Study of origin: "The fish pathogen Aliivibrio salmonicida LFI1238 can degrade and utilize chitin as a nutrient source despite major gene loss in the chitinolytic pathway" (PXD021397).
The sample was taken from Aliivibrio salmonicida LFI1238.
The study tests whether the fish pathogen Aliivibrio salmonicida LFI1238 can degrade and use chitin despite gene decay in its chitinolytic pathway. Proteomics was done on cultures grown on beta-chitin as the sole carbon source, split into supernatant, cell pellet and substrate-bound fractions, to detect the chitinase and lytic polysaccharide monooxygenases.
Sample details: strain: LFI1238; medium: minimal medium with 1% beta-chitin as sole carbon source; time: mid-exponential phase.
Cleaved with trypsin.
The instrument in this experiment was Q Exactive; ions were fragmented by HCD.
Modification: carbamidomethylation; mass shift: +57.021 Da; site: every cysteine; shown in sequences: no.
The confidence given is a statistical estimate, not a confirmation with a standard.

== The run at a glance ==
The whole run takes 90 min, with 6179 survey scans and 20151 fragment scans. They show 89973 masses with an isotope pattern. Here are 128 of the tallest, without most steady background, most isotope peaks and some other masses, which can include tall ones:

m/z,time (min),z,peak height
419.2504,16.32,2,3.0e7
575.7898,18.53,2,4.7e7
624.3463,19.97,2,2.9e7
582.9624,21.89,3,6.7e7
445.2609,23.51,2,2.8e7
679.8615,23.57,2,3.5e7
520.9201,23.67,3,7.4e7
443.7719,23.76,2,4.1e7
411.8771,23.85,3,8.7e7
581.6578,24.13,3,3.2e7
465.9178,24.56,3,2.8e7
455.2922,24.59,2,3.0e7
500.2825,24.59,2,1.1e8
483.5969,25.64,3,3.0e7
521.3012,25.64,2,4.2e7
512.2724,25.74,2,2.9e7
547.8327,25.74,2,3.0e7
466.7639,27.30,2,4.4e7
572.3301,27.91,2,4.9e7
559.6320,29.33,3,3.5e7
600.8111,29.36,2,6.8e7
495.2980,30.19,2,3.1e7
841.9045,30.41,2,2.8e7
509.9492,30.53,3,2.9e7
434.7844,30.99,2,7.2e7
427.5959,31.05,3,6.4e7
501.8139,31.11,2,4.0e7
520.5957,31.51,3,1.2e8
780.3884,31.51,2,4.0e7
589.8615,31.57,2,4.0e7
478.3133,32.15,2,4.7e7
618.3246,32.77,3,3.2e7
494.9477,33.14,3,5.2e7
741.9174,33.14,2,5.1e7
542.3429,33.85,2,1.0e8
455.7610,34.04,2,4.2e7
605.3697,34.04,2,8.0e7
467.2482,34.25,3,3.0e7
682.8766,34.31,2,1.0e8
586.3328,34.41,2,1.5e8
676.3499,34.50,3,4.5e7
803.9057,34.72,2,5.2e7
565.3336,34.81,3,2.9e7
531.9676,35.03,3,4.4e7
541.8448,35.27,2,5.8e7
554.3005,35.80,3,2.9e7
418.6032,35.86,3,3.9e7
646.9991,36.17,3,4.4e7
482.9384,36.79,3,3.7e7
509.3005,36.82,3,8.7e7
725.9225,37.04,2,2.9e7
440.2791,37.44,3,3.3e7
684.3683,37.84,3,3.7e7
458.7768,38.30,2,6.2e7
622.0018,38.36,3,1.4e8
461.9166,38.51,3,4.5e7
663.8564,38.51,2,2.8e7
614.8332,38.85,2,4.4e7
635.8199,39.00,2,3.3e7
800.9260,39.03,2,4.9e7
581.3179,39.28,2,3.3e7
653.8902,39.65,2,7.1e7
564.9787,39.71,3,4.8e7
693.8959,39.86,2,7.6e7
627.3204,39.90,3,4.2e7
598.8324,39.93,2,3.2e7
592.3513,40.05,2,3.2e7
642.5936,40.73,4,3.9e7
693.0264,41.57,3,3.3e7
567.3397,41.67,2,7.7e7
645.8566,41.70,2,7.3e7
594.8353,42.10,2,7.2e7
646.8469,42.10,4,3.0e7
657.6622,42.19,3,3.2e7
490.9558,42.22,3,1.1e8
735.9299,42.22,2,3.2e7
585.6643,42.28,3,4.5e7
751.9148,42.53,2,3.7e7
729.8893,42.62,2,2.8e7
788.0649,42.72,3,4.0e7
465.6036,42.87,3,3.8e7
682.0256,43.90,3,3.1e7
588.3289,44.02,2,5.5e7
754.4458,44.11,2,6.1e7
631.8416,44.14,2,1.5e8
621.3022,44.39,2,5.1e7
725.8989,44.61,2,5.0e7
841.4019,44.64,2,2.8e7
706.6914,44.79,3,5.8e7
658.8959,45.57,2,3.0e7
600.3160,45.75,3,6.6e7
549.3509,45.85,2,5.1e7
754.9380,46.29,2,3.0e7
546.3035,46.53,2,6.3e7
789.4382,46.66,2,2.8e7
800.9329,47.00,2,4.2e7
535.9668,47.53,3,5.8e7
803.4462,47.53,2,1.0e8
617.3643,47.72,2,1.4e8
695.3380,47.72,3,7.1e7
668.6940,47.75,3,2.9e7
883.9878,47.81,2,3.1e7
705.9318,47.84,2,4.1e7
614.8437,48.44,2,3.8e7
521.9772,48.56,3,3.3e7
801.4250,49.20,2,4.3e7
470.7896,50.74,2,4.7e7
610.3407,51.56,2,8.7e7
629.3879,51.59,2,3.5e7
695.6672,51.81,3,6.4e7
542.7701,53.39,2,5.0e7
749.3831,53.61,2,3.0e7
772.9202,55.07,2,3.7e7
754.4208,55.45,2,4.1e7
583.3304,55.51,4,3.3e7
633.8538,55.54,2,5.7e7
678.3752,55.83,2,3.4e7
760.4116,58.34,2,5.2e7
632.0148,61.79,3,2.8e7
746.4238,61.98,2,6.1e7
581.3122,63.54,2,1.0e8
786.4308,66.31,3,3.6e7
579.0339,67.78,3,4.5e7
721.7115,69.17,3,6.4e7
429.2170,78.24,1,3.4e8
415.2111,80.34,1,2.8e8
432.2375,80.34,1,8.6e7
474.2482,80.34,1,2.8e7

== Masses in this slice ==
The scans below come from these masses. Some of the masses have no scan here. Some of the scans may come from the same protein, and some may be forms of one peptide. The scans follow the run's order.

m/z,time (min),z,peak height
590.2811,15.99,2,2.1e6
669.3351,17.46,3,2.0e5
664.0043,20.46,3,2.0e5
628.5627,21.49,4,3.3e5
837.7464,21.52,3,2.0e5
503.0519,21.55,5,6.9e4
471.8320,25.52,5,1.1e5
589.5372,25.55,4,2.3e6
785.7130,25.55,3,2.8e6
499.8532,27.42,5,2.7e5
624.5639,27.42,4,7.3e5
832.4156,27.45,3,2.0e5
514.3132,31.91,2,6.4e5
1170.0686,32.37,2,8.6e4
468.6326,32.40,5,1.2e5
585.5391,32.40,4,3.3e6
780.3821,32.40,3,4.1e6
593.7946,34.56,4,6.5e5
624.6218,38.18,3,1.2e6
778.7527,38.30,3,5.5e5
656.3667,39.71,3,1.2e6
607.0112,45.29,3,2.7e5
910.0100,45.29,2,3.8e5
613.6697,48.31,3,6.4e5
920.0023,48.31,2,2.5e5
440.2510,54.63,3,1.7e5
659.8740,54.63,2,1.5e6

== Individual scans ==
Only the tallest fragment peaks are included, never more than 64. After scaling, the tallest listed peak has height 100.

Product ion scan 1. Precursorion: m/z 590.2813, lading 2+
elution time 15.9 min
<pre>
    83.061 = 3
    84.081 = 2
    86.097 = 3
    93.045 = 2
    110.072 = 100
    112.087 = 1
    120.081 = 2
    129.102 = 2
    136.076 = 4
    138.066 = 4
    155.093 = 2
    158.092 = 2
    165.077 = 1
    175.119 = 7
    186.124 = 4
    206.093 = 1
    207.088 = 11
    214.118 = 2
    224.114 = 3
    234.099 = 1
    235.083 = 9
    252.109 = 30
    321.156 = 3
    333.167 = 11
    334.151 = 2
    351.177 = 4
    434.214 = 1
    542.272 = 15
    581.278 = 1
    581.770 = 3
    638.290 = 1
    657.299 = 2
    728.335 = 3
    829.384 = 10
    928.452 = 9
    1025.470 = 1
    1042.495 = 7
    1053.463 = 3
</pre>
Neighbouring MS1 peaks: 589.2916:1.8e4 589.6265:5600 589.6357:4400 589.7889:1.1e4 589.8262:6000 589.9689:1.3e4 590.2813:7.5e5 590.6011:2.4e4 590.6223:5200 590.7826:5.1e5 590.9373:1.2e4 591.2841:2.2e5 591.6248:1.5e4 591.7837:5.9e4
Labelled peaks:
  110.072 Imm-H
  252.109 b2
  542.272 y4
  333.167 b3-H2O
  829.384 y7
  928.452 y8
  235.083 b2-NH3
  1042.495 y9
  175.119 y1
  136.076 Imm-Y
  351.177 b3
  186.124 int(NV-CO)
  728.335 y6
  321.156 y2-NH3
  224.114 a2
  581.770 p-NH3^2
  657.299 y5
  158.092 y1-NH3
  334.151 b3-NH3
  214.118 int(NV)
  120.081 Imm-F
  638.290 b6
  234.099 b2-H2O
  112.087 Imm-R-NH3
  434.214 b4-H2O
  1025.470 y9-NH3
  581.278 p-H2O^2
Suggested sequence: HNVTADGFYR 0.99
From: Large ribosomal subunit protein bL32 (rpmF, B6EIZ6)

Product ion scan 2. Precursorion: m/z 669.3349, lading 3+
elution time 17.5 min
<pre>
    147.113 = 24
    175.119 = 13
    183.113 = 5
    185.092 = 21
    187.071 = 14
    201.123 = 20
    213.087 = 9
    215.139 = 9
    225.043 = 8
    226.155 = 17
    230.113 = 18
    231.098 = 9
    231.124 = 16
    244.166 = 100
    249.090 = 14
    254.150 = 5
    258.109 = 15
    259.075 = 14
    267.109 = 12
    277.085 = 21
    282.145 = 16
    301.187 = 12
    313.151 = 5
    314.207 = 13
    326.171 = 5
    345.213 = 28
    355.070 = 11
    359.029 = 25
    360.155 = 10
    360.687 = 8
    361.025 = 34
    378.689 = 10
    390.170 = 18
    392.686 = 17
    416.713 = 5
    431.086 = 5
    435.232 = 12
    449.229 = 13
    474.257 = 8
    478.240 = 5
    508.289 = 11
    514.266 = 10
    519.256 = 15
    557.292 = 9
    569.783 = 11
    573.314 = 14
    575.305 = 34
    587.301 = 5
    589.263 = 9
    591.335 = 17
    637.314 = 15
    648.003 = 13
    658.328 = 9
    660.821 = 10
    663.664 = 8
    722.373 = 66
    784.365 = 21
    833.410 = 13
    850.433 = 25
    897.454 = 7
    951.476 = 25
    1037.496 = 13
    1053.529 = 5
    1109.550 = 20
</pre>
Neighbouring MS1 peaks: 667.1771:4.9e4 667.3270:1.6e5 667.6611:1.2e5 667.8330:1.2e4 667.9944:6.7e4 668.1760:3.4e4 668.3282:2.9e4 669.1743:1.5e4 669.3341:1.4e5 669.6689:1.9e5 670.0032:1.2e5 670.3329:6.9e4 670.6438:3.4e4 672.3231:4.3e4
Labelled peaks:
  244.166 y2
  722.373 y6
  575.305 y5
  345.213 y3
  951.476 y8
  850.433 y7
  147.113 y1
  277.085 b2
  784.365 b6
  1109.550 y10
  390.170 b3
  230.113 int(TQ)
  392.686 b6^2
  226.155 y2-H2O
  637.314 b5-H2O
  519.256 b9-H2O^2
  249.090 a2
  259.075 b2-H2O
  449.229 b7^2
  648.003 p-CH4SO^3
  833.410 y7-NH3
  267.109 int(HE)
  569.783 b10-H2O^2
  508.289 int(EIKH)
  231.098 int(TE)
  557.292 y5-H2O
  213.087 b2-CH4SO
  474.257 y4
  663.664 p-NH3^3
  897.454 b7
  416.713 y7-H2O^2
  326.171 b3-CH4SO
Suggested sequence: M[Oxidation]EIKHELGTTQFTETPK 0.99
From: Ferrichrome-binding periplasmic protein (VSAL_II0151, B6EQD3)

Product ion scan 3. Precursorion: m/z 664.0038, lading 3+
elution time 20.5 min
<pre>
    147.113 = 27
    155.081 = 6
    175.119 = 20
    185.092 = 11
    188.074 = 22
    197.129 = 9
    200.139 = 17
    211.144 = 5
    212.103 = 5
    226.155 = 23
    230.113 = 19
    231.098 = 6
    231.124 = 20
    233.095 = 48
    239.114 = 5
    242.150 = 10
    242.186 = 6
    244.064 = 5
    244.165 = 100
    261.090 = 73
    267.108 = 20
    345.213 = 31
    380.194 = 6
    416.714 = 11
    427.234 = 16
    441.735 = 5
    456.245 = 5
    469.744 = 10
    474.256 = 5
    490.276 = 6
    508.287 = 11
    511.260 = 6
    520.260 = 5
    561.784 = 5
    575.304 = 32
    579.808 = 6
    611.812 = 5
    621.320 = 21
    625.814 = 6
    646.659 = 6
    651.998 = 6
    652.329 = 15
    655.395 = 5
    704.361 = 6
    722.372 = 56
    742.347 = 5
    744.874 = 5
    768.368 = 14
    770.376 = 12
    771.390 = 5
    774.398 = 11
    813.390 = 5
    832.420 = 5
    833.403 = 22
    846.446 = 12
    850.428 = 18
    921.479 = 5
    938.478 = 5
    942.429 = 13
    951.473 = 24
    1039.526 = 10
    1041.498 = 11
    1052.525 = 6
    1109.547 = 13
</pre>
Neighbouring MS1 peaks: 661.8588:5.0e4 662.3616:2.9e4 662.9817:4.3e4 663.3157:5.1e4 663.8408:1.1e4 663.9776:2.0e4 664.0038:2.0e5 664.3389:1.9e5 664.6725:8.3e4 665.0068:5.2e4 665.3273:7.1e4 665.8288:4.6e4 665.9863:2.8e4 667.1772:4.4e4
Compared with scan 2, the neutral mass is about 15.99 Da lighter. Recurring here: scan 2's y2, y3, y4, y5, y6, y7, y8 and y10. Shifted by that mass: that scan's b2 to 261.090, b6 to 768.368.
Labelled peaks:
  244.165 y2
  261.090 b2
  722.372 y6
  233.095 a2
  575.304 y5
  345.213 y3
  147.113 y1
  951.473 y8
  226.155 y2-H2O
  833.403 y7-NH3
  621.320 b5-H2O
  267.108 int(HE)
  230.113 int(TQ)
  850.428 y7
  768.368 b6
  1109.547 y10
  508.287 int(EIKH)
  416.714 y7-H2O^2
  1039.526 b9
  469.744 b8^2
  242.186 int(IK)
  625.814 b11-H2O^2
  231.098 int(TE)
  511.260 b9-H2O^2
  704.361 y6-H2O
  1052.525 y9
  380.194 int(HEL)
  832.420 y7-H2O
  520.260 b9^2
  561.784 b10-H2O^2
  474.256 y4
  611.812 y11^2
  239.114 int(HE-CO)
  938.478 b8
  212.103 int(TQ-H2O)
  456.245 y4-H2O
  744.874 y13^2
Suggested sequence: MEIKHELGTTQFTETPK 0.99
From: Ferrichrome-binding periplasmic protein (VSAL_II0151, B6EQD3)

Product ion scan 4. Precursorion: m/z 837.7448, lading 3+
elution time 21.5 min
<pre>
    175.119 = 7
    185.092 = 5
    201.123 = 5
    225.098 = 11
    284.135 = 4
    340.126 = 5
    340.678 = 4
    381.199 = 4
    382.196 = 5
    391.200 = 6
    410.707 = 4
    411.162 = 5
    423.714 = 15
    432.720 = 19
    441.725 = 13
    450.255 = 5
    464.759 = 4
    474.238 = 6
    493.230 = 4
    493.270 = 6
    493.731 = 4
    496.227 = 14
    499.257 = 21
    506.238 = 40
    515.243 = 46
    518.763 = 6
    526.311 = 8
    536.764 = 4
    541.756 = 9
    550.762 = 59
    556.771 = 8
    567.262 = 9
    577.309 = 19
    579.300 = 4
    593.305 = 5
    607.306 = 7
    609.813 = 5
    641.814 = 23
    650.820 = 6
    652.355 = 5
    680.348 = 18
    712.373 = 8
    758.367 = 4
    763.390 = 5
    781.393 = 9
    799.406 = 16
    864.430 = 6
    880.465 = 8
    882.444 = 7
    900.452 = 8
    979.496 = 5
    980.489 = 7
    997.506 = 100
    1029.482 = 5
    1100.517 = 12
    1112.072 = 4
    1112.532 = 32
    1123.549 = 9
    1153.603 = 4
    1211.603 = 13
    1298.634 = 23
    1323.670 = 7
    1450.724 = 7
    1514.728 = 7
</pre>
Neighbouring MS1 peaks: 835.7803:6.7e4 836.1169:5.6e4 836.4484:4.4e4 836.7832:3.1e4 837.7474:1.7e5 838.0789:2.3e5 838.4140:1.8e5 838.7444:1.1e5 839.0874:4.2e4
Labelled peaks:
  997.506 y9
  550.762 b10^2
  515.243 b9^2
  506.238 b9-H2O^2
  1112.532 y10
  641.814 b12-H2O^2
  1298.634 y12
  499.257 y9^2
  432.720 b8-H2O^2
  680.348 b6
  799.406 y7
  496.227 b4
  441.725 b8^2
  1211.603 y11
  1100.517 b10
  225.098 int(SH)
  567.262 b5
  541.756 b10-H2O^2
  781.393 b7
  900.452 y8
  526.311 y4
  712.373 y6
  556.771 y10^2
  1514.728 b14
  1450.724 b14-CH4SO
  607.306 b11^2
  175.119 y1
  882.444 b8
  980.489 y9-NH3
  391.200 b7^2
  650.820 b12^2
  864.430 b8-H2O
  340.126 int(SHD)
  201.123 int(LS)
  979.496 y9-H2O
  411.162 int(SHDA)
  652.355 a6
  382.196 b7-H2O^2
  763.390 b7-H2O
  1029.482 b9
  381.199 b3
  284.135 b5^2
  340.678 b6^2
Suggested sequence: RSHDALTTM[Oxidation]ALSVDPTSGETHLR 0.99
From: Large ribosomal subunit protein bL32 (rpmF, B6EIZ6)

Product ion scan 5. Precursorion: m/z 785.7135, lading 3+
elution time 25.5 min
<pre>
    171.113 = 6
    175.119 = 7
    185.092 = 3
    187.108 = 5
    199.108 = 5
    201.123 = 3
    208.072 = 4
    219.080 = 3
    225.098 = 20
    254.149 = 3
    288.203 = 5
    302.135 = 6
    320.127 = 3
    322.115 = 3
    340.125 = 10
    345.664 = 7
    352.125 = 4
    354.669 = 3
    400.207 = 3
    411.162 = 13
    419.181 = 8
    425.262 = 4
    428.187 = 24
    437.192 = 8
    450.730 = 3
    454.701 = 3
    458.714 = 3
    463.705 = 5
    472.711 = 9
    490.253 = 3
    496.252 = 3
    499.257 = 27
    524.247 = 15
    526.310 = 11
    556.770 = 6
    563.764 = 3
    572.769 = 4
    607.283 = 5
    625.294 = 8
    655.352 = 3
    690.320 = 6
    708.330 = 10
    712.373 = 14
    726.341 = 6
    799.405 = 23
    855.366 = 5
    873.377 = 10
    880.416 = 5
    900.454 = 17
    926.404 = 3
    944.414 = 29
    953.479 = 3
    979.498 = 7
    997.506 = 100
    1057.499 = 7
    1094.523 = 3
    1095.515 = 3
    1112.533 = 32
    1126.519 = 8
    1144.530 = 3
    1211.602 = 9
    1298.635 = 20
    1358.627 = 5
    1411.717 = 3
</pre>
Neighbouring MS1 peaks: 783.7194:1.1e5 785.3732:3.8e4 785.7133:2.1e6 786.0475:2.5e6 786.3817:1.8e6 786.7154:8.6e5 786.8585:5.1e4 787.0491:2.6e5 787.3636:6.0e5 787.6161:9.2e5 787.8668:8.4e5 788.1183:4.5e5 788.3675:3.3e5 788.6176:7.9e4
Against scan 4, the neutral mass is about 156.09 Da lighter. Shared peaks include scan 4's y7, y8, y9, y9^2, y10, y10^2, y11 and y12. Moved by the same mass: that scan's b3 to 225.098 (b2 here), b4 to 340.125 (b3 here), b5 to 411.162 (b4 here), b6 to 524.247 (b5 here), b7 to 625.294 (b6 here).
Labelled peaks:
  997.506 y9
  1112.533 y10
  944.414 b9
  499.257 y9^2
  428.187 b8-H2O^2
  799.405 y7
  1298.635 y12
  225.098 b2
  900.454 y8
  524.247 b5
  712.373 y6
  411.162 b4
  526.310 y4
  340.125 b3
  873.377 b8
  708.330 b7-H2O
  472.711 b9^2
  1211.602 y11
  437.192 b8^2
  1126.519 b11-H2O
  625.294 b6
  979.498 y9-H2O
  1057.499 b10
  175.119 y1
  302.135 int(SVD)
  171.113 int(PT-CO)
  556.770 y10^2
  726.341 b7
  855.366 b8-H2O
  880.416 b9-CH4SO
  463.705 b9-H2O^2
  1358.627 b13
  187.108 int(SV)
  199.108 int(PT)
  288.203 y2
  607.283 b6-H2O
  425.262 y3
  572.769 b11^2
  496.252 a5
  1144.530 b11
  400.207 y7^2
  926.404 b9-H2O
  201.123 int(LS)
  655.352 y5
  320.127 int(TM[Oxidation]A)
  490.253 y9-H2O^2
  354.669 b7-H2O^2
  219.080 int(M[Oxidation]A)
  1095.515 y10-NH3
  322.115 b3-H2O
  1094.523 y10-H2O
  563.764 b11-H2O^2
  1411.717 y13
  450.730 y8^2
Suggested sequence: SHDALTTM[Oxidation]ALSVDPTSGETHLR 0.99
From: Large ribosomal subunit protein bL32 (rpmF, B6EIZ6)

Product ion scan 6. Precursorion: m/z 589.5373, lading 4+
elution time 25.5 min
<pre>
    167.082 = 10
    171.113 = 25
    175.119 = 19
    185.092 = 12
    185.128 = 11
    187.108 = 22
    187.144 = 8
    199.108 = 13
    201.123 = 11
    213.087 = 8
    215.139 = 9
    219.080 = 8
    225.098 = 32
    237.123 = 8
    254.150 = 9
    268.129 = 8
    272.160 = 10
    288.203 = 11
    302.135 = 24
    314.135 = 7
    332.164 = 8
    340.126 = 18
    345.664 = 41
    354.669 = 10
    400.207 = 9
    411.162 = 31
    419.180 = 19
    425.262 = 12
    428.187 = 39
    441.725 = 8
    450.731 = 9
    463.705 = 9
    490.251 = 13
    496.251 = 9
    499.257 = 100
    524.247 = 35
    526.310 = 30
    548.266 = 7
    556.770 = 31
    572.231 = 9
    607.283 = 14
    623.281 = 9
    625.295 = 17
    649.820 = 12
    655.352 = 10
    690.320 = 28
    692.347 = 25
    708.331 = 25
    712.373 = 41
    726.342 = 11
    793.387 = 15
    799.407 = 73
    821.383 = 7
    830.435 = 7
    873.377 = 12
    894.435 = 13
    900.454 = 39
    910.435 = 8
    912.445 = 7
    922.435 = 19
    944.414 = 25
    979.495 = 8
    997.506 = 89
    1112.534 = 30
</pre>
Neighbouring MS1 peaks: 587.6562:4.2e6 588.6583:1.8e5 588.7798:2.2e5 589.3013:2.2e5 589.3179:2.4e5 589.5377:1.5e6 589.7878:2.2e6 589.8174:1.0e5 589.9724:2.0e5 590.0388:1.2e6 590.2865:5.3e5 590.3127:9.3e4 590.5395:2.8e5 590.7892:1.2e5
The same neutral mass as scan 5, in a different charge state and at about the same time. Shared peaks include that scan's y7, y7^2, y8, y8^2, y9, y9^2, y10 and y10^2.
Labelled peaks:
  499.257 y9^2
  997.506 y9
  799.407 y7
  712.373 y6
  900.454 y8
  428.187 b8-H2O^2
  524.247 b5
  225.098 b2
  411.162 b4
  556.770 y10^2
  1112.534 y10
  526.310 y4
  171.113 int(PT-CO)
  708.331 b7-H2O
  944.414 b9
  302.135 int(SVD)
  187.108 int(SV)
  175.119 y1
  340.126 b3
  625.295 b6
  607.283 b6-H2O
  490.251 y9-H2O^2
  199.108 int(PT)
  185.092 int(DP-CO)
  425.262 y3
  649.820 y12^2
  873.377 b8
  185.128 int(AL)
  726.342 b7
  288.203 y2
  201.123 int(LS)
  354.669 b7-H2O^2
  272.160 int(ALS)
  655.352 y5
  450.731 y8^2
  496.251 a5
  254.150 int(ALS-H2O)
  400.207 y7^2
  463.705 b9-H2O^2
  215.139 int(LT)
  979.495 y9-H2O
  219.080 int(M[Oxidation]A)
  441.725 y8-H2O^2
  187.144 int(LT-CO)
  332.164 int(M[Oxidation]AL)
  213.087 int(DP)
  314.135 int(DPT)
Suggested sequence: SHDALTTM[Oxidation]ALSVDPTSGETHLR 0.99
From: Large ribosomal subunit protein bL32 (rpmF, B6EIZ6)

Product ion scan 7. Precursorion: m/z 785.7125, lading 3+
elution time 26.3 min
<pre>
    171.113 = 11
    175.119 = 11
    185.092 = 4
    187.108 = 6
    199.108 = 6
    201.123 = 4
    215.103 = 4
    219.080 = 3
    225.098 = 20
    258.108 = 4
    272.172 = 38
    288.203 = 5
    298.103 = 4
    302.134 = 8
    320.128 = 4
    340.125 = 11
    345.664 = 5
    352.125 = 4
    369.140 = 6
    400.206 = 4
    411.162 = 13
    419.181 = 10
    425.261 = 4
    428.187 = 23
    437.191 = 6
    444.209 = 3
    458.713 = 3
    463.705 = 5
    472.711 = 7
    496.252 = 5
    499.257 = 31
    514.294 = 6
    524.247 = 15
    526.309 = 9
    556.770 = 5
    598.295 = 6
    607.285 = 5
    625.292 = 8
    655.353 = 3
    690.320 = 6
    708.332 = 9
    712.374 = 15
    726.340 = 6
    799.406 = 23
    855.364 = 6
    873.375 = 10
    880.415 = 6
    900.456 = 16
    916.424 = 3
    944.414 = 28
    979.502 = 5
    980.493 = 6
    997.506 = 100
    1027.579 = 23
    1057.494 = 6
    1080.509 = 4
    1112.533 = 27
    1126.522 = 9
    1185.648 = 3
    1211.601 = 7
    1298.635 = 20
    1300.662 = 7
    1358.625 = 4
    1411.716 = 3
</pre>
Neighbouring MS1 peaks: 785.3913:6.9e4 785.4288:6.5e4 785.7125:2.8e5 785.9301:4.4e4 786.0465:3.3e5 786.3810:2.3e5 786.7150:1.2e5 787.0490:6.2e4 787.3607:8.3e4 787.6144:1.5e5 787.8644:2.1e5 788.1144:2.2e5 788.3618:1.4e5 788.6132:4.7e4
Same precursor as scan 5. The peaks in common include that scan's y8, y9, y9^2, y10, y10^2, y11, y12 and y13.
Labelled peaks:
  997.506 y9
  499.257 y9^2
  944.414 b9
  1112.533 y10
  428.187 b8-H2O^2
  799.406 y7
  225.098 b2
  1298.635 y12
  900.456 y8
  712.374 y6
  524.247 b5
  411.162 b4
  175.119 y1
  340.125 b3
  171.113 int(PT-CO)
  873.375 b8
  526.309 y4
  1126.522 b11-H2O
  708.332 b7-H2O
  625.292 b6
  302.134 int(SVD)
  1211.601 y11
  472.711 b9^2
  1057.494 b10
  199.108 int(PT)
  187.108 int(SV)
  880.415 b9-CH4SO
  437.191 b8^2
  855.364 b8-H2O
  726.340 b7
  288.203 y2
  496.252 a5
  463.705 b9-H2O^2
  979.502 y9-H2O
  556.770 y10^2
  607.285 b6-H2O
  1358.625 b13
  201.123 int(LS)
  425.261 y3
  215.103 int(VD)
  320.128 int(TM[Oxidation]A)
  400.206 y7^2
  219.080 int(M[Oxidation]A)
  1411.716 y13
  916.424 a9
  655.353 y5
Suggested sequence: SHDALTTM[Oxidation]ALSVDPTSGETHLR 0.99
From: Large ribosomal subunit protein bL32 (rpmF, B6EIZ6)

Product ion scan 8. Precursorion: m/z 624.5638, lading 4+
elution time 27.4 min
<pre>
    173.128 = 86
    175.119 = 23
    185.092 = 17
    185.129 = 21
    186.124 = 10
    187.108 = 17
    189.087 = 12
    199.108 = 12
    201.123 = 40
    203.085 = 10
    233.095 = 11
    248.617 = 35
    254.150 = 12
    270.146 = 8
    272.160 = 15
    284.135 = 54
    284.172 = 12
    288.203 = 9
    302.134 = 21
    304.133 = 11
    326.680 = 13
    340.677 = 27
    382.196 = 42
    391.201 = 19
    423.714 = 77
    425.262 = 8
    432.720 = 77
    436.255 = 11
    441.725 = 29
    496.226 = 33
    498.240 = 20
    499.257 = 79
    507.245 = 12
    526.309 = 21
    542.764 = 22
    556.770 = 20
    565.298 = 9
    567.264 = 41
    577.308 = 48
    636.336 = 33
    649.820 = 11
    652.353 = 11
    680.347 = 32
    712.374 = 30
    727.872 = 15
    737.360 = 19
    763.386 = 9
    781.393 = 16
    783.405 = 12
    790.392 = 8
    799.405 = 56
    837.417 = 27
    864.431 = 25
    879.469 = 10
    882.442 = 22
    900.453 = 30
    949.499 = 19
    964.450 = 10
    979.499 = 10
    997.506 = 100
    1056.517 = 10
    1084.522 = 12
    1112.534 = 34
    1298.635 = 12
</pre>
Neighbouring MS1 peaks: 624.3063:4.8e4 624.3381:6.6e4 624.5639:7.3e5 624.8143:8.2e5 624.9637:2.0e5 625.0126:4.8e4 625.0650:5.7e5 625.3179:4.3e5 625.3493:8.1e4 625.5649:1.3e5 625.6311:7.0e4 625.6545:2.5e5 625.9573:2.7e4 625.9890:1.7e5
Relative to scan 4, this peptide measures about 15.99 Da lighter. Recurring here: that scan's y6, y7, y8, y9, y9^2, y10, y10^2 and y12. Shifted by that mass, divided by the ion's charge: that scan's b9^2 to 507.245, b10 to 1084.522, b10^2 to 542.764.
Labelled peaks:
  997.506 y9
  173.128 int(LS-CO)
  499.257 y9^2
  432.720 b8-H2O^2
  799.405 y7
  284.135 b5^2
  382.196 b7-H2O^2
  567.264 b5
  201.123 int(LS)
  248.617 b4^2
  1112.534 y10
  496.226 b4
  680.347 b6
  712.374 y6
  900.453 y8
  441.725 b8^2
  340.677 b6^2
  864.431 b8-H2O
  175.119 y1
  542.764 b10^2
  882.442 b8
  302.134 int(SVD)
  526.309 y4
  185.129 int(AL)
  556.770 y10^2
  498.240 b9-H2O^2
  391.201 b7^2
  187.108 int(SV)
  781.393 b7
  272.160 int(ALS)
  1298.635 y12
  507.245 b9^2
  199.108 int(PT)
  254.150 int(ALS-H2O)
  1084.522 b10
  189.087 int(TS)
  649.820 y12^2
  652.353 a6
  233.095 int(TM)
  304.133 int(TMA)
  979.499 y9-H2O
  203.085 int(MA)
  763.386 b7-H2O
  288.203 y2
  425.262 y3
Suggested sequence: RSHDALTTMALSVDPTSGETHLR 0.99
From: Large ribosomal subunit protein bL32 (rpmF, B6EIZ6)

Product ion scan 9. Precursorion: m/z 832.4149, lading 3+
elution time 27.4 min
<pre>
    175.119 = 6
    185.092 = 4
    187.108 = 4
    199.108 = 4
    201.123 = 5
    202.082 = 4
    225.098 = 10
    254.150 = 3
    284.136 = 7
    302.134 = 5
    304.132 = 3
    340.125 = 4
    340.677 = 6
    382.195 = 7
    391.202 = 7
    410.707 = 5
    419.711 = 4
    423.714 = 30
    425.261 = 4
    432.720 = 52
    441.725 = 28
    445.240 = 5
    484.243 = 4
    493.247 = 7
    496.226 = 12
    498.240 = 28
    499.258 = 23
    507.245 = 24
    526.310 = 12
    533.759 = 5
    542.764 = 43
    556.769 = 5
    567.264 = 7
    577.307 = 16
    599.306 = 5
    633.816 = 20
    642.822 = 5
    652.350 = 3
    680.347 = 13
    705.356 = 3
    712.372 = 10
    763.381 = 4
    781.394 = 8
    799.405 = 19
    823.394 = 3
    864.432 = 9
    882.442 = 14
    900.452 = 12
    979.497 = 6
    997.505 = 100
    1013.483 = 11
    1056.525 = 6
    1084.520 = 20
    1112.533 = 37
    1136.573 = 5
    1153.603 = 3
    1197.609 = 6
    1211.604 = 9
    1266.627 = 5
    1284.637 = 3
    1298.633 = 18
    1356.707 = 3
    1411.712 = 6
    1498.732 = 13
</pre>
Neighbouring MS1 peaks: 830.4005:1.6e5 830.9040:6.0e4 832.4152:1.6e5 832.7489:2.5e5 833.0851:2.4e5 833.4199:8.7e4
Same neutral mass as scan 8, in a different charge state and at about the same time. The peaks in common include that scan's y6, y7, y8, y9, y9^2, y10, y10^2 and y12.
Labelled peaks:
  997.505 y9
  432.720 b8-H2O^2
  542.764 b10^2
  1112.533 y10
  441.725 b8^2
  498.240 b9-H2O^2
  507.245 b9^2
  499.258 y9^2
  633.816 b12-H2O^2
  1084.520 b10
  799.405 y7
  1298.633 y12
  882.442 b8
  680.347 b6
  1498.732 b14
  526.310 y4
  900.452 y8
  496.226 b4
  1013.483 b9
  225.098 int(SH)
  712.372 y6
  864.432 b8-H2O
  1211.604 y11
  781.394 b7
  382.195 b7-H2O^2
  284.136 b5^2
  567.264 b5
  391.202 b7^2
  979.497 y9-H2O
  175.119 y1
  340.677 b6^2
  1056.525 a10
  1197.609 b11
  1411.712 y13
  599.306 b11^2
  201.123 int(LS)
  1266.627 b12-H2O
  642.822 b12^2
  533.759 b10-H2O^2
  302.134 int(SVD)
  556.769 y10^2
  199.108 int(PT)
  763.381 b7-H2O
  340.125 int(SHD)
  425.261 y3
  187.108 int(SV)
  1284.637 b12
  304.132 int(TMA)
  652.350 a6
Suggested sequence: RSHDALTTMALSVDPTSGETHLR 0.99
From: Large ribosomal subunit protein bL32 (rpmF, B6EIZ6)

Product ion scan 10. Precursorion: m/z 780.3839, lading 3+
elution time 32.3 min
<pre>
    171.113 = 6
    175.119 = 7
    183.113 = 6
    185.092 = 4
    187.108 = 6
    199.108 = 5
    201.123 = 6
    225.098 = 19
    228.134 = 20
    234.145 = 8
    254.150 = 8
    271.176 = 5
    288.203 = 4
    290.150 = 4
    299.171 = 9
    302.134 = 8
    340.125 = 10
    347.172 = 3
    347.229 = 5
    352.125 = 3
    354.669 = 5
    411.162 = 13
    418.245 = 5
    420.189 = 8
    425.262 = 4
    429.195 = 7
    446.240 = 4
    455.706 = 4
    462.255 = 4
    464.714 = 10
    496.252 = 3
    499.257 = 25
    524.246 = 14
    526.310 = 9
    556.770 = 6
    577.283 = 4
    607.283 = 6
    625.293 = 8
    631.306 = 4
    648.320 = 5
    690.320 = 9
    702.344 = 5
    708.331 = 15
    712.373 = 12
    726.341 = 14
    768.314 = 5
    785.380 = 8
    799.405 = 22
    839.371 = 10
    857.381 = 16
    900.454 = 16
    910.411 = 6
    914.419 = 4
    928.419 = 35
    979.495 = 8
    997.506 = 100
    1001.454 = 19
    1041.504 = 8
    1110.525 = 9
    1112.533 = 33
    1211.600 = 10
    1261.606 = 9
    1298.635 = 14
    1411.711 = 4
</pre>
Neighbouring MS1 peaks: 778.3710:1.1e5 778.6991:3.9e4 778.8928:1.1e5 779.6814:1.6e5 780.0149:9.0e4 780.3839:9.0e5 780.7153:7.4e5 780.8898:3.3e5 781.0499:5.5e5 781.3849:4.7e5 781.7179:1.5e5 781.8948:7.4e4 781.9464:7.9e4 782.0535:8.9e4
Against scan 7, this peptide measures about 15.99 Da lighter. Shared peaks include scan 7's y8, y9, y9^2, y10, y10^2, y11, y12 and y13. Moved by the same mass, divided by the ion's charge: scan 7's b8 to 857.381, b8^2 to 429.195, b9 to 928.419, b9^2 to 464.714, b10 to 1041.504.
Labelled peaks:
  997.506 y9
  928.419 b9
  1112.533 y10
  499.257 y9^2
  799.405 y7
  225.098 b2
  900.454 y8
  857.381 b8
  708.331 b7-H2O
  726.341 b7
  524.246 b5
  1298.635 y12
  411.162 b4
  712.373 y6
  464.714 b9^2
  839.371 b8-H2O
  1211.600 y11
  340.125 b3
  526.310 y4
  1110.525 b11-H2O
  1041.504 b10
  625.293 b6
  420.189 b8-H2O^2
  302.134 int(SVD)
  979.495 y9-H2O
  429.195 b8^2
  175.119 y1
  187.108 int(SV)
  556.770 y10^2
  171.113 int(PT-CO)
  607.283 b6-H2O
  910.411 b9-H2O
  183.113 int(LS-H2O)
  201.123 int(LS)
  271.176 y2-NH3
  199.108 int(PT)
  354.669 b7-H2O^2
  425.262 y3
  288.203 y2
  455.706 b9-H2O^2
  1411.711 y13
  496.252 a5
Suggested sequence: SHDALTTMALSVDPTSGETHLR 0.99
From: Large ribosomal subunit protein bL32 (rpmF, B6EIZ6)
Likely interfering peptide: GVAAFLSEHADDLSK, 2+, precursor 780.39. Ions: b3 228.134, y2 234.145, b4 299.171, y3 347.229, b5 446.240, y4 462.255, y5 577.283, y6 648.320, y7 785.380, y8 914.419, y9 1001.454, y11 1261.606

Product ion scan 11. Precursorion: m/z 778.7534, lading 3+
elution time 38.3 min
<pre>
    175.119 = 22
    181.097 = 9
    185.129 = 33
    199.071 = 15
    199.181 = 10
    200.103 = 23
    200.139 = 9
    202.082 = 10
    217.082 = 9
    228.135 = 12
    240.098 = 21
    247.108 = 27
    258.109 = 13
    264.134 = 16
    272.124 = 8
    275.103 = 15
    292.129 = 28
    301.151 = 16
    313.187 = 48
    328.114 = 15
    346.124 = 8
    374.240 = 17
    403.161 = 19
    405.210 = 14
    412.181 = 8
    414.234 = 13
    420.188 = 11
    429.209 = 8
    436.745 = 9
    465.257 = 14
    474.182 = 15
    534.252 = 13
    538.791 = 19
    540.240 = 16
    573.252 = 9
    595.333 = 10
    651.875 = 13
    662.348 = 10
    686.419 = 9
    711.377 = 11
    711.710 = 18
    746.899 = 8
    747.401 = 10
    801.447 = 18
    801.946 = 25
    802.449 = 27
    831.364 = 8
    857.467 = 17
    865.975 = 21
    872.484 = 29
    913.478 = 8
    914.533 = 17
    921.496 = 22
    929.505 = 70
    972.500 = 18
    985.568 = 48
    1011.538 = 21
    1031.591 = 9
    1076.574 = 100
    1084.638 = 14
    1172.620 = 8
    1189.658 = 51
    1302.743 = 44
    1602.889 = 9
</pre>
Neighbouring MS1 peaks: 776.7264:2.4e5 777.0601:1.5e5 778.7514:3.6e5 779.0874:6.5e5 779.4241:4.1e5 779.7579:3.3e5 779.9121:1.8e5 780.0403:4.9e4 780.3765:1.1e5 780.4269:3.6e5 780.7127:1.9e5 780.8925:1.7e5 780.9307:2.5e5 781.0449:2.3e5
Labelled peaks:
  1076.574 y9
  929.505 y8
  1189.658 y10
  313.187 b3
  1302.743 y11
  185.129 b2
  872.484 y7
  292.129 int(QY)
  802.449 y14^2 13C
  801.946 y14^2
  200.103 int(AQ)
  921.496 y16-NH3^2
  175.119 y1
  865.975 y15^2
  1011.538 y17^2
  538.791 y9^2
  857.467 y15-NH3^2
  264.134 int(QY-CO)
  301.151 int(SNV)
  405.210 y3
  465.257 y8^2
  414.234 int(SNVL)
  651.875 y11^2
  534.252 y4
  420.188 int(QYQ)
  595.333 y10^2
  202.082 int(SN)
  662.348 y5
  436.745 y7^2
  1602.889 y14
  429.209 int(QSNV)
Suggested sequence: LAQYQQSNVLIFGPLKETER 0.99
From: Ferrichrome-binding periplasmic protein (VSAL_II0151, B6EQD3)

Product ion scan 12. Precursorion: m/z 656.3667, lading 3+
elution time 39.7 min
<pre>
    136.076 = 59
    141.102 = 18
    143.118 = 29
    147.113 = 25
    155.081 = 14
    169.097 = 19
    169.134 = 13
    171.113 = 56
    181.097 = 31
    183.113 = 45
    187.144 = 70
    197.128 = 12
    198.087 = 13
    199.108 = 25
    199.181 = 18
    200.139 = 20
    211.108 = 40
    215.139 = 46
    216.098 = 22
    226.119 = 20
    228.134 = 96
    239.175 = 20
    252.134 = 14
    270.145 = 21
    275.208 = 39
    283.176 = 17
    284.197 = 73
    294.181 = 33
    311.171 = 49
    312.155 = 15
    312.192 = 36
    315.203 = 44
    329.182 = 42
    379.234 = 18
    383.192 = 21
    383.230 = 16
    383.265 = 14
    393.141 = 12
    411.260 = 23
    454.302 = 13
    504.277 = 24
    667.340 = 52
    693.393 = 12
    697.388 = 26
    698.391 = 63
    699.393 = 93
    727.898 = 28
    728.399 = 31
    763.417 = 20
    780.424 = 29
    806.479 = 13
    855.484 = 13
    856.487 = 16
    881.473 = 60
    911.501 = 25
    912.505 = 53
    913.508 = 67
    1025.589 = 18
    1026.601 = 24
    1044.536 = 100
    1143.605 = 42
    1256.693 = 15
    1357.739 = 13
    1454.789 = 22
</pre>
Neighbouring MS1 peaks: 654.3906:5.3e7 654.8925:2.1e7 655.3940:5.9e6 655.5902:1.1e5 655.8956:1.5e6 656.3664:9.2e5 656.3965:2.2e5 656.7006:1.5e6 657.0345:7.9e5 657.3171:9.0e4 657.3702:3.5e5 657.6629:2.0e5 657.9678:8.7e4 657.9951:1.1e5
Labelled peaks:
  1044.536 y8
  228.134 b2
  881.473 y7
  136.076 Imm-Y
  667.340 y5
  311.171 b3-H2O
  1143.605 y9
  329.182 b3
  211.108 b2-NH3
  275.208 y2
  312.192 int(PTL)
  294.181 int(PTL-H2O)
  728.399 y12^2 13C
  780.424 y6
  727.898 y12^2
  147.113 y1
  504.277 y4
  411.260 int(PTLV)
  1454.789 y12
  270.145 int(APT)
  763.417 y13^2
  200.139 a2
  383.230 int(TIAP)
  1256.693 y10
  312.155 b3-NH3
  252.134 int(APT-H2O)
  1357.739 y11
  806.479 b8-H2O
  393.141 int(YND)
  693.393 b7-H2O
Suggested sequence: LNTIAPTLVYTIYNDKK 0.99
From: Ferrichrome-binding periplasmic protein (VSAL_II0151, B6EQD3)

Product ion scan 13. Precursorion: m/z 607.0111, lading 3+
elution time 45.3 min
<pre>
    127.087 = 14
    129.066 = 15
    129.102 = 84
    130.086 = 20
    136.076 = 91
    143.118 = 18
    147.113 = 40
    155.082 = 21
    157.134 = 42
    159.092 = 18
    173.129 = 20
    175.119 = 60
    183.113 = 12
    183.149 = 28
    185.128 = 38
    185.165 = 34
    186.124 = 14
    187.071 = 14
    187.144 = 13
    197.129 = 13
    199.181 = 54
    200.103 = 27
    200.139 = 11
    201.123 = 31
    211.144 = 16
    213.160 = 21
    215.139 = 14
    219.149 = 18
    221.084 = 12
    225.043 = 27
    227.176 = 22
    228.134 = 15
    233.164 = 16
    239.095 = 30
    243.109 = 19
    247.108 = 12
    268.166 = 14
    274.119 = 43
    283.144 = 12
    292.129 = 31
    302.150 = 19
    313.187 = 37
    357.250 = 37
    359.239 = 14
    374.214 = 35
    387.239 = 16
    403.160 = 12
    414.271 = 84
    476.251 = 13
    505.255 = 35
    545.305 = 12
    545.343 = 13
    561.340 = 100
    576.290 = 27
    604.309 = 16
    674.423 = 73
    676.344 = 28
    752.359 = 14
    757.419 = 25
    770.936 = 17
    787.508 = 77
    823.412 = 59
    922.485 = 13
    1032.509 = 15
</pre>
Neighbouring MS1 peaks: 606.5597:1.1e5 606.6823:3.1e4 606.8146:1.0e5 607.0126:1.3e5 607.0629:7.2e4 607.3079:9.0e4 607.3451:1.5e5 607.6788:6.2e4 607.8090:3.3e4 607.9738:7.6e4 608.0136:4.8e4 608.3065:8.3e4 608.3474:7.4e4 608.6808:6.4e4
Against scan 11, the neutral mass is about 515.23 Da lighter. Shared peaks include scan 11's b2 and b3. Shifted by that mass: scan 11's y7 to 357.250 (y3 here), y8 to 414.271 (y4 here), y9 to 561.340 (y5 here), y10 to 674.423 (y6 here), y11 to 787.508 (y7 here).
Labelled peaks:
  561.340 y5
  136.076 Imm-Y
  129.102 y1-H2O
  414.271 y4
  787.508 y7
  674.423 y6
  157.134 a2
  147.113 y1
  185.128 b2
  357.250 y3
  313.187 b3
  130.086 y1-NH3
  302.150 int(FGP)
  604.309 b5
  1032.509 b9
  268.166 int(GPL)
  476.251 b4
Suggested sequence: LAQYQQSNVLIFGPLK 0.99
From: Ferrichrome-binding periplasmic protein (VSAL_II0151, B6EQD3)
Likely interfering peptide: GSFVFMADLAR, 2+, precursor 607.31. Ions: y1 175.119, b3 292.129, y3 359.239, y5 545.305, y6 676.344, y7 823.412, y8 922.485

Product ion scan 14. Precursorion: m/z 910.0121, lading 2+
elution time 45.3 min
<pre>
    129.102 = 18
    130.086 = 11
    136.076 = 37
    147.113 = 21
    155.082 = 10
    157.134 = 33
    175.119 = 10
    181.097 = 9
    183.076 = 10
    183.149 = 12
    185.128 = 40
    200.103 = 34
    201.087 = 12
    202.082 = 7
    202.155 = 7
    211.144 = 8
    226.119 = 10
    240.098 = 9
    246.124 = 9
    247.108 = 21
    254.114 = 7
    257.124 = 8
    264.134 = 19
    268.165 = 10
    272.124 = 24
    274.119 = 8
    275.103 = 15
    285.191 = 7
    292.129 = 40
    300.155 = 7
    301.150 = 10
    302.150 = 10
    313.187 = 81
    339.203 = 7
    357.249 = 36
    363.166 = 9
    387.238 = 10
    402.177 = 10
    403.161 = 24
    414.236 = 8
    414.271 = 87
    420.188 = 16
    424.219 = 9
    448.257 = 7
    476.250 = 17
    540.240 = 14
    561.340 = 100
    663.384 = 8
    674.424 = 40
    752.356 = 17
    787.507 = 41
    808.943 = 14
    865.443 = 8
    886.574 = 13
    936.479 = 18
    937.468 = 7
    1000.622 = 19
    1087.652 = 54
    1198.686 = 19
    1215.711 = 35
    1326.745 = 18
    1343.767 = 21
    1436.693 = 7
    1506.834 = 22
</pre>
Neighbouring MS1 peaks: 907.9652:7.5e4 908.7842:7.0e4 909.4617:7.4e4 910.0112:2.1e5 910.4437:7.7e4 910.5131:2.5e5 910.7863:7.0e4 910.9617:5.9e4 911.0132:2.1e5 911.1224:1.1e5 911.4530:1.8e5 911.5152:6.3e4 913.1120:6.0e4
Same neutral mass as scan 13, in a different charge state and at about the same time. Shared peaks include that scan's b3, b4, y1, y3, y4, y5, y6 and y7.
Labelled peaks:
  561.340 y5
  414.271 y4
  313.187 b3
  1087.652 y10
  787.507 y7
  185.128 b2
  674.424 y6
  292.129 int(QY)
  136.076 Imm-Y
  357.249 y3
  1215.711 y11
  200.103 int(AQ)
  157.134 a2
  1506.834 y13
  147.113 y1
  1343.767 y12
  264.134 int(QY-CO)
  1198.686 y11-NH3
  1000.622 y9
  129.102 y1-H2O
  1326.745 y12-NH3
  476.250 b4
  420.188 int(QYQ)
  808.943 y14-H2O^2
  886.574 y8
  183.149 int(PL-CO)
  130.086 y1-NH3
  155.082 int(GP)
  268.165 int(GPL)
  301.150 int(SNV)
  302.150 int(FGP)
  363.166 int(AQY)
  663.384 y12-H2O^2
  414.236 int(SNVL)
  211.144 int(PL)
  257.124 int(QQ)
  285.191 a3
  202.082 int(SN)
  448.257 a4
Suggested sequence: LAQYQQSNVLIFGPLK 0.99
From: Ferrichrome-binding periplasmic protein (VSAL_II0151, B6EQD3)
Likely interfering peptide: EAAIDASNIAIFNDATGK, 2+, precursor 910.95. Ions: b2 201.087, b3 272.124, y7 752.356, y8 865.443, y9 936.479, y14 1436.693

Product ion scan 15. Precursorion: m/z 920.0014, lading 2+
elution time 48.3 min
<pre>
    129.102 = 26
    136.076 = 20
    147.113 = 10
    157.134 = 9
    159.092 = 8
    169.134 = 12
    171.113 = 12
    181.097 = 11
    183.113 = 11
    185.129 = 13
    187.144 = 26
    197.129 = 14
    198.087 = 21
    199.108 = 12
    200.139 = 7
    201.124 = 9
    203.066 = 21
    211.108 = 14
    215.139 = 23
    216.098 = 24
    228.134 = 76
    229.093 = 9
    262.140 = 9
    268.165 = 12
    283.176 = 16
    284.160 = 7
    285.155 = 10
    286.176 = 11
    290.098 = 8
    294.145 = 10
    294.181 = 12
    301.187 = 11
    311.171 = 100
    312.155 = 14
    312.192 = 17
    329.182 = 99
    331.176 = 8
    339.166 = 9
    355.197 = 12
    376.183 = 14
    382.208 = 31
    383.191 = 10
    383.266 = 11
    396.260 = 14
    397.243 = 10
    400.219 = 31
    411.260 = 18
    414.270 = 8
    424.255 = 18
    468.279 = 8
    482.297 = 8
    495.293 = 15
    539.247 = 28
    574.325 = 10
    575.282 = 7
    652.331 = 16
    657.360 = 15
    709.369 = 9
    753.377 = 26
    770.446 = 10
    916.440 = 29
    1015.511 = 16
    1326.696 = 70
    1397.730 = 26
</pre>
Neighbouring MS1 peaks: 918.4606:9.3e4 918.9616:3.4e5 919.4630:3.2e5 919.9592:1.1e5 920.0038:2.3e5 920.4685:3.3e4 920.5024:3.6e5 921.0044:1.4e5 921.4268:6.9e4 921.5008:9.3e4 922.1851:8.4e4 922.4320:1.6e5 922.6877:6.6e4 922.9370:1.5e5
Compared with scan 12, the neutral mass is about 128.09 Da lighter. Recurring here: that scan's b2, b3 and y1. Moved by the same mass: that scan's y4 to 376.183 (y3 here), y5 to 539.247 (y4 here), y6 to 652.331 (y5 here), y7 to 753.377 (y6 here), y8 to 916.440 (y7 here).
Labelled peaks:
  311.171 b3-H2O
  329.182 b3
  228.134 b2
  1326.696 y11
  400.219 int(NTIA)
  916.440 y7
  539.247 y4
  129.102 y1-H2O
  1397.730 y12
  753.377 y6
  187.144 int(TI-CO)
  216.098 int(NT)
  215.139 int(TI)
  198.087 int(NT-H2O)
  136.076 Imm-Y
  424.255 b4-H2O
  411.260 int(PTLV)
  312.192 int(PTL)
  652.331 y5
  1015.511 y8
  495.293 b5-H2O
  312.155 b3-NH3
  197.129 int(TI-H2O)
  376.183 y3
  211.108 b2-NH3
  185.129 int(IA)
  199.108 int(PT)
  294.181 int(PTL-H2O)
  268.165 int(TIA-H2O)
  171.113 int(PT-CO)
  181.097 int(PT-H2O)
  286.176 int(TIA)
  301.187 a3
  574.325 int(PTLVY)
  147.113 y1
  262.140 y2
  157.134 int(IA-CO)
  200.139 a2
Suggested sequence: LNTIAPTLVYTIYNDK 0.99
From: Ferrichrome-binding periplasmic protein (VSAL_II0151, B6EQD3)

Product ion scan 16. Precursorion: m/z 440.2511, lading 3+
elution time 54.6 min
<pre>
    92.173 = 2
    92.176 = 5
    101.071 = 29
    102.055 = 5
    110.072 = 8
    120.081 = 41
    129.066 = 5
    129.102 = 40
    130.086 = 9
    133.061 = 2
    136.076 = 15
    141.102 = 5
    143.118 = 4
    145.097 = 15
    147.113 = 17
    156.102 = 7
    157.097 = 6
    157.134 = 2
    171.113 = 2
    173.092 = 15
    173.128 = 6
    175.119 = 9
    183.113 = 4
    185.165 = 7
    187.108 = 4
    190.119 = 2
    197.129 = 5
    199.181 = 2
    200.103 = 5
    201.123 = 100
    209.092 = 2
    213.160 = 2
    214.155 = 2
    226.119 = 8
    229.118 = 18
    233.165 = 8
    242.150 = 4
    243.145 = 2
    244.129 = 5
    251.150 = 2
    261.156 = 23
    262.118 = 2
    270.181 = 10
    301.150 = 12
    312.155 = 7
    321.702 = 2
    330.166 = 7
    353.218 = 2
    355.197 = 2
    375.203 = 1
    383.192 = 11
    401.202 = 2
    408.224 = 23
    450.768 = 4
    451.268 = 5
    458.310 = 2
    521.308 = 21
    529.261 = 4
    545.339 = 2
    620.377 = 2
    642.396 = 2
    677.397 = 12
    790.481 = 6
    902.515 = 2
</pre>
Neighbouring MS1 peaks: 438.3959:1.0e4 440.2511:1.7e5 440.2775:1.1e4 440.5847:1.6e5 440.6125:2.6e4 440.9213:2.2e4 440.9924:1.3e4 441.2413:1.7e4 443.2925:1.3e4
Labelled peaks:
  201.123 a2
  120.081 Imm-F
  129.102 y1-H2O
  101.071 Imm-Q
  408.224 y3
  261.156 y2
  521.308 y4
  229.118 b2
  147.113 y1
  145.097 int(TA-CO)
  173.092 int(TA)
  301.150 int(TAQ)
  677.397 y6
  383.192 b4-H2O
  270.181 int(LGV)
  130.086 y1-NH3
  330.166 b3
  312.155 b3-H2O
  185.165 int(VL-CO)
  790.481 y7
  157.097 int(GV)
  244.129 y2-NH3
  200.103 int(AQ)
  529.261 b5
  143.118 int(LG-CO)
  242.150 int(QL)
  262.118 int(FN)
  213.160 int(VL)
  620.377 y5
  214.155 int(QL-CO)
  401.202 b4
  243.145 y2-H2O
  171.113 int(LG)
  375.203 int(LFN)
Suggested sequence: DITAQLGVLFNK 0.99
From: Ferrichrome-binding periplasmic protein (VSAL_II0151, B6EQD3)

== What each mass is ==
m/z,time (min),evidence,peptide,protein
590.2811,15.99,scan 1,HNVTADGFYR,rpmF
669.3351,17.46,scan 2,M[Oxidation]EIKHELGTTQFTETPK,Ferrichrome-binding periplasmic protein (B6EQD3)
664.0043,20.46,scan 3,MEIKHELGTTQFTETPK,Ferrichrome-binding periplasmic protein (B6EQD3)
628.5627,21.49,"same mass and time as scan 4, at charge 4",RSHDALTTM[Oxidation]ALSVDPTSGETHLR,rpmF
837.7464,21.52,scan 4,RSHDALTTM[Oxidation]ALSVDPTSGETHLR,rpmF
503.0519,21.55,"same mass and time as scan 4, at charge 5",RSHDALTTM[Oxidation]ALSVDPTSGETHLR,rpmF
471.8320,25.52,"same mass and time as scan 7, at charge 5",SHDALTTM[Oxidation]ALSVDPTSGETHLR,rpmF
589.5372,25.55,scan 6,SHDALTTM[Oxidation]ALSVDPTSGETHLR,rpmF
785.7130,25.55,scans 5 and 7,SHDALTTM[Oxidation]ALSVDPTSGETHLR,rpmF
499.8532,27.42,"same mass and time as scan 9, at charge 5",RSHDALTTMALSVDPTSGETHLR,rpmF
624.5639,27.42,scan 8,RSHDALTTMALSVDPTSGETHLR,rpmF
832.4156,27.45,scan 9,RSHDALTTMALSVDPTSGETHLR,rpmF
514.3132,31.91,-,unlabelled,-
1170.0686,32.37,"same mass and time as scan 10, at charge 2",SHDALTTMALSVDPTSGETHLR,rpmF
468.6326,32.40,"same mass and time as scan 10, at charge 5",SHDALTTMALSVDPTSGETHLR,rpmF
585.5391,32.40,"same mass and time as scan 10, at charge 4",SHDALTTMALSVDPTSGETHLR,rpmF
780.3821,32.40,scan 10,SHDALTTMALSVDPTSGETHLR,rpmF
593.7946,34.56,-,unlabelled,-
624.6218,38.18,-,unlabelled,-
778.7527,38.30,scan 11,LAQYQQSNVLIFGPLKETER,Ferrichrome-binding periplasmic protein (B6EQD3)
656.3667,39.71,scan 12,LNTIAPTLVYTIYNDKK,Ferrichrome-binding periplasmic protein (B6EQD3)
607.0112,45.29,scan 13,LAQYQQSNVLIFGPLK,Ferrichrome-binding periplasmic protein (B6EQD3)
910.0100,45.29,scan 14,LAQYQQSNVLIFGPLK,Ferrichrome-binding periplasmic protein (B6EQD3)
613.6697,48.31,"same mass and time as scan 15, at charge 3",LNTIAPTLVYTIYNDK,Ferrichrome-binding periplasmic protein (B6EQD3)
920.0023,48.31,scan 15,LNTIAPTLVYTIYNDK,Ferrichrome-binding periplasmic protein (B6EQD3)
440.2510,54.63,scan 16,DITAQLGVLFNK,Ferrichrome-binding periplasmic protein (B6EQD3)
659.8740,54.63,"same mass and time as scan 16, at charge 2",DITAQLGVLFNK,Ferrichrome-binding periplasmic protein (B6EQD3)

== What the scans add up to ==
- Scans 1, 4, 5, 6, 7, 8, 9 and 10: 3 peptides of Large ribosomal subunit protein bL32 (rpmF, B6EIZ6). These scans cover residues 17-49 of its 56 residues.
- Scans 2, 3, 11, 12, 13, 14, 15 and 16: 6 peptides of Ferrichrome-binding periplasmic protein (VSAL_II0151, B6EQD3). These scans cover residues 19-35, 112-128, 136-147 and 229-248 of its 296 residues.